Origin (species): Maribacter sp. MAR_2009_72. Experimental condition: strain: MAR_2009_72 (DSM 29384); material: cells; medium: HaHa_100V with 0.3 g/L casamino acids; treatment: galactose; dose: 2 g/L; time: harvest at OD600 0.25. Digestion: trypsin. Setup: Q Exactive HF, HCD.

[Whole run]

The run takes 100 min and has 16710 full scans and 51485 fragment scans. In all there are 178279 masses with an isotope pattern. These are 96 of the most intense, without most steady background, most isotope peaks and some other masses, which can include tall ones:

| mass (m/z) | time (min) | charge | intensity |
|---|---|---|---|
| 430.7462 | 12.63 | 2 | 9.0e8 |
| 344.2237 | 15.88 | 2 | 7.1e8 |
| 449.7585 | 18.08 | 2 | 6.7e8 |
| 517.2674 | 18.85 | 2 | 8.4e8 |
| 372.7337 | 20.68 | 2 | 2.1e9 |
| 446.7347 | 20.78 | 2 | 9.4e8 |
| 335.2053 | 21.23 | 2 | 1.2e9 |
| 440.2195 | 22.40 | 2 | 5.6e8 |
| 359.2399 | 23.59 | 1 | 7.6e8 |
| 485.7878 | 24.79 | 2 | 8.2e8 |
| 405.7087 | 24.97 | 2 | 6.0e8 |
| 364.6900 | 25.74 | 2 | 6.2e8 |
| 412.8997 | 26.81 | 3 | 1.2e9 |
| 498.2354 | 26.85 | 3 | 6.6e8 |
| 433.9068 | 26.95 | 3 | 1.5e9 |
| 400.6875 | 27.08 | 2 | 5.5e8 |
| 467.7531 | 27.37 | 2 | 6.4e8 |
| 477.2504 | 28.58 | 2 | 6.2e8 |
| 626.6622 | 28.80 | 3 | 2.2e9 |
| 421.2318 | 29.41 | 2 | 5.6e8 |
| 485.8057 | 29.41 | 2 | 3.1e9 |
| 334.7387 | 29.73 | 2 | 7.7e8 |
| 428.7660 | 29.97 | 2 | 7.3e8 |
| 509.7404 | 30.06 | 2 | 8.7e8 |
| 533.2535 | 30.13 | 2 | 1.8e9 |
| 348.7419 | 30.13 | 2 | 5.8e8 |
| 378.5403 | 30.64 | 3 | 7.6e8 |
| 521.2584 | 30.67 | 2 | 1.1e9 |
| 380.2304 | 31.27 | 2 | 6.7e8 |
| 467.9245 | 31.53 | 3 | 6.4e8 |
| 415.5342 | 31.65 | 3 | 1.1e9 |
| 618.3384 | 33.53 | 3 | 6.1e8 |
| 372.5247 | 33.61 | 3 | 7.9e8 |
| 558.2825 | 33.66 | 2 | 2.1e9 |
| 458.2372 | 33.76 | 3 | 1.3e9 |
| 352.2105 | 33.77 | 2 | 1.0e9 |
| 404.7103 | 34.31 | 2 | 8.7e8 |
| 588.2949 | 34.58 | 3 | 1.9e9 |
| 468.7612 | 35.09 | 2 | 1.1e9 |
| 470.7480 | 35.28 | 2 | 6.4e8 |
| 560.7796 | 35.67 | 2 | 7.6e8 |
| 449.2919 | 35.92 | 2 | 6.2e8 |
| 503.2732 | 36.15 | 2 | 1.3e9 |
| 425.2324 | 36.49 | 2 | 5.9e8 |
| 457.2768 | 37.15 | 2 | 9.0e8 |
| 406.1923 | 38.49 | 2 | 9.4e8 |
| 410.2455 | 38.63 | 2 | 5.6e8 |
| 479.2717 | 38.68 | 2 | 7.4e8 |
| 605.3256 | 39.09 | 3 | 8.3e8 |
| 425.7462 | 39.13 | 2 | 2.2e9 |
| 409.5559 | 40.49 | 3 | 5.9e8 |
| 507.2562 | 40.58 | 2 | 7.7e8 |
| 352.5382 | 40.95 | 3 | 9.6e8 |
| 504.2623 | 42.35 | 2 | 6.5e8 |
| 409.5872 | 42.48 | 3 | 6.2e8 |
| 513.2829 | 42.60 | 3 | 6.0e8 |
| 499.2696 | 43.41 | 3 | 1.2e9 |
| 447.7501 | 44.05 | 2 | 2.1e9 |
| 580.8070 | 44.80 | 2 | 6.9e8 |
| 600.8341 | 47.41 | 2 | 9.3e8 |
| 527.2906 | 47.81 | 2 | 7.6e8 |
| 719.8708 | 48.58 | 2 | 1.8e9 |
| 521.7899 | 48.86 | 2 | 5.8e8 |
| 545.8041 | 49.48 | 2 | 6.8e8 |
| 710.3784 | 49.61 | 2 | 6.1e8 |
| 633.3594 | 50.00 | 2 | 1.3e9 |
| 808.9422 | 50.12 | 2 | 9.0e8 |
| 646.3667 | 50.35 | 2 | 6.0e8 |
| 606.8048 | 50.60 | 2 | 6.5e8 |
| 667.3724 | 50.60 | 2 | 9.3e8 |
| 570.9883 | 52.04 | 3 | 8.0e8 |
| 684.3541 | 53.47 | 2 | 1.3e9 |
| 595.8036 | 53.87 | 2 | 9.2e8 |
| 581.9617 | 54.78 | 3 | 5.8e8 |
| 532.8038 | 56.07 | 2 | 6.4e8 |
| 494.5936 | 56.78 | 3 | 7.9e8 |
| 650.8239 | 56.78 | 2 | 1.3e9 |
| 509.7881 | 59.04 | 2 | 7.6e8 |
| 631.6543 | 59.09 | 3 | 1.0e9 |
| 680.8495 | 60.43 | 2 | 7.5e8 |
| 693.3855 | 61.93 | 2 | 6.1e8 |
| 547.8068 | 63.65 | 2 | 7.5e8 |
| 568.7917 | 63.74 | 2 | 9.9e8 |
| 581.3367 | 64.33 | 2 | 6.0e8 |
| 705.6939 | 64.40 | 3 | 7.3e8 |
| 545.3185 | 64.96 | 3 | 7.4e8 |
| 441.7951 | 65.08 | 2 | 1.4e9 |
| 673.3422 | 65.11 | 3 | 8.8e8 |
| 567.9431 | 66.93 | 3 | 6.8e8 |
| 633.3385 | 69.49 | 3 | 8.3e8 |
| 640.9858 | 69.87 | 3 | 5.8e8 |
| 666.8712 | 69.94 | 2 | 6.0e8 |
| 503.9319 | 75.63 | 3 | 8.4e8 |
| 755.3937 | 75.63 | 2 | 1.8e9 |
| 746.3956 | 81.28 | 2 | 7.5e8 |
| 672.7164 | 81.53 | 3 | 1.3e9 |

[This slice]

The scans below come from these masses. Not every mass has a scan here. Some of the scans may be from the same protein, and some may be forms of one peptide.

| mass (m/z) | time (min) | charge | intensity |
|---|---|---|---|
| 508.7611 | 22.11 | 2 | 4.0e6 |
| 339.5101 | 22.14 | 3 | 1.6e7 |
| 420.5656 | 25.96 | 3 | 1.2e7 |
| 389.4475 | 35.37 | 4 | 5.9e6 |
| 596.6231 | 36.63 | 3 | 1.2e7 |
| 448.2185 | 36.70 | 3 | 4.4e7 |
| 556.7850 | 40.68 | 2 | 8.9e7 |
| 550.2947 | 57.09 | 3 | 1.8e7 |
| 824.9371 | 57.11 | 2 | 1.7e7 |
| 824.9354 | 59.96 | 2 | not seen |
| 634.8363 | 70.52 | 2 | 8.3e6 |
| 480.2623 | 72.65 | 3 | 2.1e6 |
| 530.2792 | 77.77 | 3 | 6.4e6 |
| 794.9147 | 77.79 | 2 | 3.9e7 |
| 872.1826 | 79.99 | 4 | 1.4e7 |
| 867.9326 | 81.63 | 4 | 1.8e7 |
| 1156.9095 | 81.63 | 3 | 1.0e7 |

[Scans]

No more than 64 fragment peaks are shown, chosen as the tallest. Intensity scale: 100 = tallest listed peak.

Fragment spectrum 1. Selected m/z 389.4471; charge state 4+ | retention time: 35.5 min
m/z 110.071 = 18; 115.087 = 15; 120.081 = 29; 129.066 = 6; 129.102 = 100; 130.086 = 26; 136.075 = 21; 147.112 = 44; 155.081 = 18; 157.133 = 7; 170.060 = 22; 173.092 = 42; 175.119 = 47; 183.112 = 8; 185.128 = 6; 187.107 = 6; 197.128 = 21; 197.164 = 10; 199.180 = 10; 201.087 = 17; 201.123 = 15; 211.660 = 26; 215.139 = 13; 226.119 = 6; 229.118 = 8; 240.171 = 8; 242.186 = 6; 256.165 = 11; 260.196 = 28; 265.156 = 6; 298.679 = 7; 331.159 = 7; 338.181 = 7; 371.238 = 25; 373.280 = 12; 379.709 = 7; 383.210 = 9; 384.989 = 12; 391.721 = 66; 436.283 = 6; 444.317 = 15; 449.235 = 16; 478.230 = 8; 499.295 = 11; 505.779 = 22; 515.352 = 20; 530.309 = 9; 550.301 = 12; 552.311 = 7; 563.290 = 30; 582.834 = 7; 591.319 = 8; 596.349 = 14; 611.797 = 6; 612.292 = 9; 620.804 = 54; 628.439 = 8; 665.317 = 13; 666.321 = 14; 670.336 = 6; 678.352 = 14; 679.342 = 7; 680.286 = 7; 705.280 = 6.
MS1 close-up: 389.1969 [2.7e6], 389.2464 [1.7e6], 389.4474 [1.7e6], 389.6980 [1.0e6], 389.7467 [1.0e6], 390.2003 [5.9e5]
Assignments:
391.721  y6++
620.804  y10++
175.119  y1
173.092  a2
563.290  y9++
505.779  y8++
110.071  H immonium
201.087  b2
449.235  y7++
383.210  y6-NH3++
338.181  int. HLS
611.797  y10-H2O++
Best candidate: AEIDDIDHLSNRR picked at isotope +1 [confident]

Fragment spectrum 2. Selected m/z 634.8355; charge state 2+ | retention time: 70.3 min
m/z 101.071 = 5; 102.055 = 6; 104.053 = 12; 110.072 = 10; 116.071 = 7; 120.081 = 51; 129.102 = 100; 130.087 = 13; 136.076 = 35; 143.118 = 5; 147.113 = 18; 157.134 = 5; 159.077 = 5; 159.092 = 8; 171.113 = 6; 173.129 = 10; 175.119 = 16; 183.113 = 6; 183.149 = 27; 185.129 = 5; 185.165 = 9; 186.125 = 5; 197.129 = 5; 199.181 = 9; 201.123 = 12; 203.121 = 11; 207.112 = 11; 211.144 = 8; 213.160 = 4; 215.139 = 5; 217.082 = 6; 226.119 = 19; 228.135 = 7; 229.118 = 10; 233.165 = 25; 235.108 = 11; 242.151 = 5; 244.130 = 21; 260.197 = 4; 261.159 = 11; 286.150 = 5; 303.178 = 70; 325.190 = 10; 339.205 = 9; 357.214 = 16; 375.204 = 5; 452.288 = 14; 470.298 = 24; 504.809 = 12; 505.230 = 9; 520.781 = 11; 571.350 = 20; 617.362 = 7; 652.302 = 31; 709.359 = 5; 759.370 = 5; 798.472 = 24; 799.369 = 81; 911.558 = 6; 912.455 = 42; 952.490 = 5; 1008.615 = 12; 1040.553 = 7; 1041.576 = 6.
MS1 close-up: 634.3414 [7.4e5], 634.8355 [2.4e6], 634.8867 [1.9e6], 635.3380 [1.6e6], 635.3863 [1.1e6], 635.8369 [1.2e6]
Assignments:
799.369  y6
303.178  y2
120.081  F immonium
912.455  y7
652.302  y5
233.165  int. LF-CO
470.298  b4
244.130  int. DK
357.214  b3
175.119  y1
452.288  b4-H2O
201.123  a2
235.108  int. FS
261.159  int. LF
520.781  y8++
207.112  int. FS-CO
229.118  b2
339.205  b3-H2O
505.230  y4
1040.553  y8
617.362  b5
286.150  y2-NH3
101.071  Q immonium
Best candidate: IDKLFFSDQR [confident]

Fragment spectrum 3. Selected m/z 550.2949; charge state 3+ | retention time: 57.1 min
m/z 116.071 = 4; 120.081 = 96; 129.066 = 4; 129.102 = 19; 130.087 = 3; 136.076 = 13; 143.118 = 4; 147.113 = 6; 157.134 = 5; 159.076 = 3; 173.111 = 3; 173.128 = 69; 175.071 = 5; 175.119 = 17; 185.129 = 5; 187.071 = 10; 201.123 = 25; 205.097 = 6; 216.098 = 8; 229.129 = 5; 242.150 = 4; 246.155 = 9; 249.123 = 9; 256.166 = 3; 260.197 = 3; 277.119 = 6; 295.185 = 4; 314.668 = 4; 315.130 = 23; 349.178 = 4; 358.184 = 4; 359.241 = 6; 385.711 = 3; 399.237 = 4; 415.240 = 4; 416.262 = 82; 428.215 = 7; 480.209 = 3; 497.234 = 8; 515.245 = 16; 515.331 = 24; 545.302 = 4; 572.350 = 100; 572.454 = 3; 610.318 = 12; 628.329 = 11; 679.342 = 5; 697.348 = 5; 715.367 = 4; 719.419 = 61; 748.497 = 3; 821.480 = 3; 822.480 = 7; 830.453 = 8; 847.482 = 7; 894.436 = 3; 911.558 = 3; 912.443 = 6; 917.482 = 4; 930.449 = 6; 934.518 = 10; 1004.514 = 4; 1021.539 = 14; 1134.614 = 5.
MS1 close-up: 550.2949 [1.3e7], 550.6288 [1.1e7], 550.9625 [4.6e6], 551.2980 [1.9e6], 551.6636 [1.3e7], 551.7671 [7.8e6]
Assignments:
572.350  y6
120.081  F immonium
416.262  y4
173.128  a2
719.419  y7
201.123  b2
515.331  y5
315.130  int. GEQ
175.119  y1
515.245  b5
1021.539  y10
610.318  b6-H2O
628.329  b6
187.071  int. GE
934.518  y9
246.155  y2
216.098  int. SQ
830.453  y8-NH3
497.234  b5-H2O
847.482  y8
428.215  int. GEQL
912.443  b9-H2O
359.241  y3
205.097  int. FG
930.449  b9
229.129  y2-NH3
185.129  int. LA
175.071  int. SS
697.348  b7-H2O
157.134  int. LA-CO
1134.614  y11
917.482  y9-NH3
399.237  y4-NH3
1004.514  y10-NH3
242.150  int. QL
715.367  b7
159.076  int. GE-CO
Best candidate: TVGEQLSSQFGVGLAR [confident]

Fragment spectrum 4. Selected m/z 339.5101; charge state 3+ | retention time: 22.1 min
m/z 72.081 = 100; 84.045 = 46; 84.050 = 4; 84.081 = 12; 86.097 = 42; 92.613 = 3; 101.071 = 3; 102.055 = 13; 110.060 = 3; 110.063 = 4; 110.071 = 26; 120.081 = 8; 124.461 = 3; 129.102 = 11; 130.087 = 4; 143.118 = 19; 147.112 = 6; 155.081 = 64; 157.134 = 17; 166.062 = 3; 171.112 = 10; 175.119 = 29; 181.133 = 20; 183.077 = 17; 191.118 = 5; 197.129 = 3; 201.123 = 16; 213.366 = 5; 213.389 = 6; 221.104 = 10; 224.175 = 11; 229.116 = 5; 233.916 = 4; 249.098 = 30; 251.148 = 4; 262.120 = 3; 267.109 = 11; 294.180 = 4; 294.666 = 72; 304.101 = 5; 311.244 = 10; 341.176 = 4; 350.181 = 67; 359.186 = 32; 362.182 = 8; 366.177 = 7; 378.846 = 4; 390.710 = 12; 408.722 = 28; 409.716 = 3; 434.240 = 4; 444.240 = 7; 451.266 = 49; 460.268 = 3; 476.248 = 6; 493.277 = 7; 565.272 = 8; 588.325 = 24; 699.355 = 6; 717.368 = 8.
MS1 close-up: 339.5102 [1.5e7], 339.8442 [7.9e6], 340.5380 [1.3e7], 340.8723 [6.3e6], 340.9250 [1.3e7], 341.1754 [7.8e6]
Assignments:
72.081  V immonium
294.666  y4++
350.181  y5-H2O++
451.266  y3
84.045  E-H2O immonium
86.097  L/I immonium
359.186  y5++
249.098  int. EH-H2O
175.119  y1
408.722  y6++
110.071  H immonium
588.325  y4
143.118  int. AV-CO
183.077  b2-H2O
201.123  int. VE-CO
102.055  a1
267.109  int. EH
171.112  int. AV
717.368  y5
366.177  int. VEH
444.240  y7++
699.355  y5-H2O
229.116  int. VE
434.240  y3-NH3
251.148  int. HI
Best candidate: EAVEHIYR [confident]

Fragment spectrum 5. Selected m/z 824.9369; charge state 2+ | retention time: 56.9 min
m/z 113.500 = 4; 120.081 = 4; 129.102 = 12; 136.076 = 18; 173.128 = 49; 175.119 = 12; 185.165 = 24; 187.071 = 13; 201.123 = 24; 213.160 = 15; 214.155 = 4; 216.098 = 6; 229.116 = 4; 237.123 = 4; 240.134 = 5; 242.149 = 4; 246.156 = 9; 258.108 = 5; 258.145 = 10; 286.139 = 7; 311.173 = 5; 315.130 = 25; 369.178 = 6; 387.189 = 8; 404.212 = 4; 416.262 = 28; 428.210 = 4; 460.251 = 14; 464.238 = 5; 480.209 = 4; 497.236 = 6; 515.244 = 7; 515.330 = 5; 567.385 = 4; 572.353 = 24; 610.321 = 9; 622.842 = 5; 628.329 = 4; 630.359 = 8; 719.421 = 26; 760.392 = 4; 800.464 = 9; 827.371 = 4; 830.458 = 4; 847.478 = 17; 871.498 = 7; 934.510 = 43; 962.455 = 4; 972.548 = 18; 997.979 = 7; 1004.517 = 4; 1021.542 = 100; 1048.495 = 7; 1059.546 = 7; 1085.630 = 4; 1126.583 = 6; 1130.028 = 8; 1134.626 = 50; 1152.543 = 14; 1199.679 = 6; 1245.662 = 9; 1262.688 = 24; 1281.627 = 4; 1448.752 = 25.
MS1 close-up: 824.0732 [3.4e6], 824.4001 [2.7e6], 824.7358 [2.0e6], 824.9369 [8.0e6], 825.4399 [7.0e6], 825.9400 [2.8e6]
The same neutral mass as scan 3, at another charge and at about the same time. The peaks in common include scan 3's y4, y5, y6, y7, y8, y9, y10 and y11.
Assignments:
1021.542  y10
1134.626  y11
173.128  a2
934.510  y9
416.262  y4
719.421  y7
315.130  int. GEQ
1448.752  y14
572.353  y6
201.123  b2
1262.688  y12
847.478  y8
187.071  int. GE
175.119  y1
258.145  b3
1245.662  y12-NH3
246.156  y2
610.321  b6-H2O
387.189  b4
515.244  b5
286.139  int. VGE
497.236  b5-H2O
216.098  int. SQ
369.178  b4-H2O
622.842  y12-H2O++
258.108  int. EQ
240.134  b3-H2O
515.330  y5
628.329  b6
1004.517  y10-NH3
242.149  int. QL
120.081  F immonium
830.458  y8-NH3
214.155  int. QL-CO
Best candidate: TVGEQLSSQFGVGLAR [confident]

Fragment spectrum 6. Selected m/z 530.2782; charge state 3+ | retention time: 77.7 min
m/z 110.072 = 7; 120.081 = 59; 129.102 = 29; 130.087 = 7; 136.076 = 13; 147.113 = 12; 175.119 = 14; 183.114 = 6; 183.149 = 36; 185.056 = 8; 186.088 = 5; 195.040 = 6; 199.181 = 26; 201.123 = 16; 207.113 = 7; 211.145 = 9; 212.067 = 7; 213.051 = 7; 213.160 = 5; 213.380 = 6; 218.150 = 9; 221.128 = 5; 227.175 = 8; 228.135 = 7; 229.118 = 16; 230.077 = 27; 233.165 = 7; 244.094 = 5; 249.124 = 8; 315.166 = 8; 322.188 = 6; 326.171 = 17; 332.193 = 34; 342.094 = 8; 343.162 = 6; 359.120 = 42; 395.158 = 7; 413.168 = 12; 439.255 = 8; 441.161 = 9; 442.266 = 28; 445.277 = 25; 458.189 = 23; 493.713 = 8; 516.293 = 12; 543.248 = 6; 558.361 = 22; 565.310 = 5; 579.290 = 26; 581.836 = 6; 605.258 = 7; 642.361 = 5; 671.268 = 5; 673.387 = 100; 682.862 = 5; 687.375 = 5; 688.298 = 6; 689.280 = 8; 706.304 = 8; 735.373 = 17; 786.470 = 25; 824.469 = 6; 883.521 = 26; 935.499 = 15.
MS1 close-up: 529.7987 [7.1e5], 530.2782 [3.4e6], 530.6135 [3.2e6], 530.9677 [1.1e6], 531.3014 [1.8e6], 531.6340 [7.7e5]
Assignments:
673.387  y6
120.081  F immonium
359.120  b3
183.149  int. PI-CO
332.193  y3
129.102  y1-H2O
442.266  y8++
230.077  b2
883.521  y8
199.181  int. LI-CO
445.277  y4
786.470  y7
458.189  b4
558.361  y5
326.171  int. PID
229.118  int. EV
201.123  y2-NH3
147.113  y1
218.150  y2
441.161  b4-NH3
211.145  int. PI
706.304  b6
227.175  int. LI
689.280  b6-NH3
249.124  int. FT
439.255  int. PIDL
315.166  y3-NH3
342.094  b3-NH3
213.051  b2-NH3
605.258  b5
212.067  b2-H2O
228.135  int. IN
130.087  y1-NH3
688.298  b6-H2O
343.162  int. NEV
244.094  int. NE
186.088  int. NA
221.128  int. FT-CO
Best candidate: DNEVFTPIDLINAK [confident]

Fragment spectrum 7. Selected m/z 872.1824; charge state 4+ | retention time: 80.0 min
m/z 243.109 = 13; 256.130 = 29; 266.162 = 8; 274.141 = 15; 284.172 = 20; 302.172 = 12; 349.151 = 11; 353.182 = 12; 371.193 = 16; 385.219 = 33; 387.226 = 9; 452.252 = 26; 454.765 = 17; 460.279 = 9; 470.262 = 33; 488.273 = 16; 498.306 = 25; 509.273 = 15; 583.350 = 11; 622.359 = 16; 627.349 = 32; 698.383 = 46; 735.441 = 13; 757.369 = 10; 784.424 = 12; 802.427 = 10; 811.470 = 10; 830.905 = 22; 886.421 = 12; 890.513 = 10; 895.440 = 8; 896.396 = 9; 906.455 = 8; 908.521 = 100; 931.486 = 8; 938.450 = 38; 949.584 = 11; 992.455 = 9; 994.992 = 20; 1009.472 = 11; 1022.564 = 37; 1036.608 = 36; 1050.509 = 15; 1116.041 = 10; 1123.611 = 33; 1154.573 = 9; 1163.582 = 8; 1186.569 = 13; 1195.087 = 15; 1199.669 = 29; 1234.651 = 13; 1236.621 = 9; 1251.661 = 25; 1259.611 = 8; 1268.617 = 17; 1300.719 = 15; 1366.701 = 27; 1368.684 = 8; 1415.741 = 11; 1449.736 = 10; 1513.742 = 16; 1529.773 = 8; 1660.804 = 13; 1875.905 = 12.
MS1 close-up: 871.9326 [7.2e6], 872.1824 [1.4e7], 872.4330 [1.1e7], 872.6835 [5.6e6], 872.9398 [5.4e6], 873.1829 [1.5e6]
Assignments:
908.521  y8
698.383  y6
938.450  y16++
1022.564  y9
1123.611  y10
470.262  b5-H2O
385.219  y3
627.349  y5
256.130  int. SSV-H2O
1366.701  y12
1251.661  y11
498.306  y4
830.905  y14++
284.172  y2
994.992  y17++
1268.617  y22++
454.765  y8++
371.193  b4-H2O
488.273  b5
1513.742  y13
274.141  int. SSV
1050.509  y18-NH3++
1195.087  y21++
1660.804  y14
1186.569  y21-NH3++
1234.651  y11-NH3
243.109  int. NQ
1875.905  y16
302.172  b3
886.421  y15-NH3++
784.424  b8-H2O
349.151  int. NSF
583.350  b6-H2O
802.427  b8
811.470  y7
890.513  y8-H2O
1116.041  y19++
1449.736  y13-CH4SO
757.369  y13++
387.226  int. LSSV
1236.621  b12-H2O
460.279  a5
931.486  b9-H2O
906.455  y16-CH4SO++
1259.611  y22-H2O++
1368.684  b13
266.162  y2-H2O
Best candidate: TLSSVINSFFGTNQLSQFM(ox)DQTNPLAEITHK picked at isotope +1 [confident]

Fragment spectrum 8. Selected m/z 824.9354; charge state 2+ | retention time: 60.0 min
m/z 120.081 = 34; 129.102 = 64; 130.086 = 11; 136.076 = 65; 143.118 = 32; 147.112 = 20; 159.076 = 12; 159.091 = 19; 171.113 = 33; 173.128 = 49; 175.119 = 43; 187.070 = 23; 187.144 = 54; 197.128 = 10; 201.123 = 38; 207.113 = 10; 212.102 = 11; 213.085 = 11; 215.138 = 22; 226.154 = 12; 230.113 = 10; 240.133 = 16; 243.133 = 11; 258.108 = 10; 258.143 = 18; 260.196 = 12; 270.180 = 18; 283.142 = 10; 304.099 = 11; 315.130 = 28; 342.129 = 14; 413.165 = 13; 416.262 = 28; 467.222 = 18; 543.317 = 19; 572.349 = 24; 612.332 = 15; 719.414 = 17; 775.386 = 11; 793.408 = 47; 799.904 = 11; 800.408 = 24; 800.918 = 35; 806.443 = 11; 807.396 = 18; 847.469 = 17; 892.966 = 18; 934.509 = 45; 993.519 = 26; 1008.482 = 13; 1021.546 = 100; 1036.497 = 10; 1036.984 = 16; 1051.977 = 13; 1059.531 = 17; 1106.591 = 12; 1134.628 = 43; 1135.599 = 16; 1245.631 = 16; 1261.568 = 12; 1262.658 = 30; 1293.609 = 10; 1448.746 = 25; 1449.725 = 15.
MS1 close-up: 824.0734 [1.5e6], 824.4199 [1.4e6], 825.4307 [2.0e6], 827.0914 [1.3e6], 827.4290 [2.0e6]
The same precursor as scan 5, but 3 min later. Shared peaks include that scan's y4, y6, y7, y8, y9, y10, y11 and y14.
Assignments:
1021.546  y10
173.128  a2
934.509  y9
1134.628  y11
175.119  y1
201.123  b2
120.081  F immonium
315.130  int. GEQ
416.262  y4
1448.746  y14
572.349  y6
258.143  b3
270.180  int. VGL
847.469  y8
719.414  y7
1059.531  b10-H2O
240.133  b3-H2O
Best candidate: TVGEQLSSQFGVGLAR [confident]

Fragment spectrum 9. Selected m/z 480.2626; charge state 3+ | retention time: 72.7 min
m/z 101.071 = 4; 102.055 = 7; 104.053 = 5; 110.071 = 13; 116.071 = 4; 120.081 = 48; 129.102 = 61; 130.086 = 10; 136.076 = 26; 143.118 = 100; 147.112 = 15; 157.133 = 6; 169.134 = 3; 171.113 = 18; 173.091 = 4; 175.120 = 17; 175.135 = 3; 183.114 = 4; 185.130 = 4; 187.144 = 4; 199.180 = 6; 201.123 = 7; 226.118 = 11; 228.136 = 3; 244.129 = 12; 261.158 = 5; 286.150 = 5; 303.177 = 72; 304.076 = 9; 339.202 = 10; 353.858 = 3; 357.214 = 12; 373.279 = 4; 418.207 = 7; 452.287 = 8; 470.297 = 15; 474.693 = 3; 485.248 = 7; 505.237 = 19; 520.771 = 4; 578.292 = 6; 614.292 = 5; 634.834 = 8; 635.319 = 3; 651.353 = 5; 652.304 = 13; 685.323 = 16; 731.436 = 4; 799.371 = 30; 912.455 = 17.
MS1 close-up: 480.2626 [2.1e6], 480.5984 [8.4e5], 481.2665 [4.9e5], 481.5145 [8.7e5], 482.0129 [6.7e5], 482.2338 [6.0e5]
Relative to scan 2, this peptide measures about 170.11 Da heavier. The peaks in common include that scan's y1, y2, y4, y5, y6 and y7.
Assignments:
143.118  a2
303.177  y2
120.081  F immonium
799.371  y6
505.237  y4
171.113  b2
912.455  y7
175.120  y1
470.297  int. IIDK
652.304  y5
357.214  int. IDK
244.129  int. DK
634.834  y10++
418.207  y3
578.292  y9++
261.158  int. LF
286.150  y2-NH3
101.071  Q immonium
Best candidate: GIIDKLFFSDQR [confident]

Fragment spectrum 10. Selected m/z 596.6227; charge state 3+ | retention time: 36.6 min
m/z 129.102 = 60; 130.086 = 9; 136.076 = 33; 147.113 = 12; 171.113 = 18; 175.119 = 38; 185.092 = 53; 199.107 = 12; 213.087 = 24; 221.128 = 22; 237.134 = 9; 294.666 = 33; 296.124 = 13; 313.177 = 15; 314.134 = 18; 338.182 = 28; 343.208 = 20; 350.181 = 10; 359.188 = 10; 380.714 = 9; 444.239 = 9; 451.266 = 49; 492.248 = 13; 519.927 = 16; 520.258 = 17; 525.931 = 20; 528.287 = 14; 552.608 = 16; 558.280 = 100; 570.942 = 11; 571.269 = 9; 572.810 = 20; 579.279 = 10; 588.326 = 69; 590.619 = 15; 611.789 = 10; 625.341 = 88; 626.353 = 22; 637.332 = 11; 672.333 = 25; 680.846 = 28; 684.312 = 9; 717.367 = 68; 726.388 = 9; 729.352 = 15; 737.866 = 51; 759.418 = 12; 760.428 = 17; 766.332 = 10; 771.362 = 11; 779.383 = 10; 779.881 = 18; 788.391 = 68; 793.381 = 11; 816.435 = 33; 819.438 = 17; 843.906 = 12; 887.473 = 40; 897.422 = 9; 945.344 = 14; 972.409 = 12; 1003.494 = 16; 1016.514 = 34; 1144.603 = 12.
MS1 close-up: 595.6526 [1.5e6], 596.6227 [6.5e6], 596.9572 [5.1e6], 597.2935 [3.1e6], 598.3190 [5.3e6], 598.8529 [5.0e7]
Compared with scan 4, this peptide measures about 771.34 Da heavier. The peaks in common include scan 4's y1, y3, y4, y4++, y5, y5++ and y7++.
Assignments:
558.280  y14+++
588.326  y4
788.391  y13++
717.367  y5
185.092  a2
737.866  y12++
451.266  y3
887.473  y7
175.119  y1
1016.514  y8
816.435  y6
294.666  y4++
136.076  Y immonium
680.846  y11++
338.182  y2
672.333  y11-NH3++
213.087  b2
572.810  y9++
525.931  y13+++
779.881  y13-NH3++
171.113  int. AV
314.134  b3
590.619  p-H2O+++
729.352  y12-NH3++
296.124  b3-H2O
492.248  y12+++
199.107  int. PT
1144.603  y9
637.332  y10++
779.383  y13-H2O++
350.181  y5-H2O++
359.188  y5++
444.239  y7++
Best candidate: DPTNSEKEAVEHIYR [confident]

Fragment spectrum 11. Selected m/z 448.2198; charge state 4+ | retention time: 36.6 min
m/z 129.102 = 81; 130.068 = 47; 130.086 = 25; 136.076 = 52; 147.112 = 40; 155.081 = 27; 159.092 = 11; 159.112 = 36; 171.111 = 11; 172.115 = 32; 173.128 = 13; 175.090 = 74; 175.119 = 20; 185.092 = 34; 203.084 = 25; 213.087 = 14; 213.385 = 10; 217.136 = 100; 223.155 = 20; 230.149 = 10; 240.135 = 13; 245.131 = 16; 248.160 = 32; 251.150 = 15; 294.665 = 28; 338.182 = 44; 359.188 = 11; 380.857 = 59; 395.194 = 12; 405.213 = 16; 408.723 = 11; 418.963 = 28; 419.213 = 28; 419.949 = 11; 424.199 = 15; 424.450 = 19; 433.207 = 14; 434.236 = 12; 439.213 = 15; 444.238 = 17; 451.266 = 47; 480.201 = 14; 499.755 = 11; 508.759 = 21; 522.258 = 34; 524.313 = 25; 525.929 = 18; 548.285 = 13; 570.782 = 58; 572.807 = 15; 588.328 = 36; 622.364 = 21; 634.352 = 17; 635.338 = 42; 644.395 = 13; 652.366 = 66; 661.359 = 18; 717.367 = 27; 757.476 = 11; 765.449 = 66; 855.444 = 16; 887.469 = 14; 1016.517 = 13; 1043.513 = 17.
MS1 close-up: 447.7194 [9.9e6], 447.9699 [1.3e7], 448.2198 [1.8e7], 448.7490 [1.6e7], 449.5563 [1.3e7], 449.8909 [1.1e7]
Assignments:
136.076  Y immonium
451.266  y3
338.182  y2
588.328  y4
185.092  a2
419.213  y14++++ iso1
294.665  y4++
418.963  y14++++
717.367  y5
508.759  y8++
175.119  y1
525.929  y13+++
444.238  y7++
572.807  y9++
213.087  b2
887.469  y7
1016.517  y8
434.236  y3-NH3
499.755  y8-H2O++
359.188  y5++
408.723  y6++
Best candidate: DPTNSEKEAVEHIYR picked at isotope +2 [fairly confident]; else DPTN(deam)SEKEAVEHIYR picked at isotope +1 [doubtful]
The extra dalton could be deamidation or an isotope peak.

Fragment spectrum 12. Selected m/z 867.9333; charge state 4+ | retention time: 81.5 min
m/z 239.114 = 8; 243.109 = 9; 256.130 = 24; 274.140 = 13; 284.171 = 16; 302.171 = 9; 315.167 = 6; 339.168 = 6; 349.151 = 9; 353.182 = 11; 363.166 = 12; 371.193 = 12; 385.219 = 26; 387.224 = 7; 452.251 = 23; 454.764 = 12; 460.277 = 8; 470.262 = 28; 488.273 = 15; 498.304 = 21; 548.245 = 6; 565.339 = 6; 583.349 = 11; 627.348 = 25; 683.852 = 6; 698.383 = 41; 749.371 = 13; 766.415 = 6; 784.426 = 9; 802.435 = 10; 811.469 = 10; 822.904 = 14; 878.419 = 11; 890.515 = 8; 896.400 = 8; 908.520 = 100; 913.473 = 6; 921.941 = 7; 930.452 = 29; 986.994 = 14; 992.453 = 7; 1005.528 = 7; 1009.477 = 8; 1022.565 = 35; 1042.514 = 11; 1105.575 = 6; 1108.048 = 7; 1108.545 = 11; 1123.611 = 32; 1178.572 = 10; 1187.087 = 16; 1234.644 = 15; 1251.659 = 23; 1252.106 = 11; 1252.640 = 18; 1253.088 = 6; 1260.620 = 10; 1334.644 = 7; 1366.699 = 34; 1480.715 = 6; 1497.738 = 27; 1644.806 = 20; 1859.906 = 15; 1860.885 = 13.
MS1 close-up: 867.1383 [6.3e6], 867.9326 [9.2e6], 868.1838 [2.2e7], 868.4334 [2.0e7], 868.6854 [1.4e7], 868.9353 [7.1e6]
Assignments:
908.520  y8
698.383  y6
1022.565  y9
1366.699  y12
1123.611  y10
930.452  y16++
470.262  b5-H2O
1497.738  y13
385.219  y3
627.348  y5
256.130  int. SSV-H2O
1251.659  y11
498.304  y4
1644.806  y14
1187.087  y21++
284.171  y2
1234.644  y11-NH3
488.273  b5
1859.906  y16
822.904  y14++
986.994  y17++
274.140  int. SSV
749.371  y13++
454.764  y8++
371.193  b4-H2O
363.166  int. SQF
1108.545  y19++ iso1
583.349  b6-H2O
1252.106  y22-NH3++
878.419  y15-NH3++
1042.514  y18-NH3++
1260.620  y22++
802.435  b8
1178.572  y21-NH3++
811.469  y7
349.151  int. NSF
302.171  b3
784.426  b8-H2O
243.109  int. NQ
890.515  y8-H2O
239.114  int. TH
460.277  a5
387.224  int. LSSV
1108.048  y19++
1005.528  y9-NH3
921.941  y16-NH3++
315.167  int. INS
1480.715  y13-NH3
683.852  y12++
Best candidate: TLSSVINSFFGTNQLSQFMDQTNPLAEITHK [confident]

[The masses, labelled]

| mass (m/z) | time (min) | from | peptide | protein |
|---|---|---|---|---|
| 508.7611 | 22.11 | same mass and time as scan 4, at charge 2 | EAVEHIYR | rpoB |
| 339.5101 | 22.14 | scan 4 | EAVEHIYR | rpoB |
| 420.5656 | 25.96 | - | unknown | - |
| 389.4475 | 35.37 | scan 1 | AEIDDIDHLSNRR picked at isotope +1 | rpoB |
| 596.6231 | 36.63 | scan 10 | DPTNSEKEAVEHIYR | rpoB |
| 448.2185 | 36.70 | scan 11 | DPTNSEKEAVEHIYR picked at isotope +2 | rpoB |
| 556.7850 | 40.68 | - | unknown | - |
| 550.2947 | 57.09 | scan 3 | TVGEQLSSQFGVGLAR | rpoB |
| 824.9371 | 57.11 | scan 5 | TVGEQLSSQFGVGLAR | rpoB |
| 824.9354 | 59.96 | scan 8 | TVGEQLSSQFGVGLAR | rpoB |
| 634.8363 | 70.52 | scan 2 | IDKLFFSDQR | rpoB |
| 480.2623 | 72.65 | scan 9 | GIIDKLFFSDQR | rpoB |
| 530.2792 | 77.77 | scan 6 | DNEVFTPIDLINAK | rpoB |
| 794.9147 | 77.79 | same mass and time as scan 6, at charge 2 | DNEVFTPIDLINAK | rpoB |
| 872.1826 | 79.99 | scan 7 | TLSSVINSFFGTNQLSQFM(ox)DQTNPLAEITHK picked at isotope +1 | rpoB |
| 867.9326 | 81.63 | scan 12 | TLSSVINSFFGTNQLSQFMDQTNPLAEITHK | rpoB |
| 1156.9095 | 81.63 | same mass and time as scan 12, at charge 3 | TLSSVINSFFGTNQLSQFMDQTNPLAEITHK | rpoB |

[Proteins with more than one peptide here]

- Scans 1, 2, 3, 4, 5, 6, 7, 8, 9, 10, 11 and 12: 8 peptides of DNA-directed RNA polymerase subunit beta (rpoB, A0ABY0U2M5, Maribacter dokdonensis). These scans cover residues 314-328, 343-354, 400-412, 415-430 and 443-487 of its 1269 residues.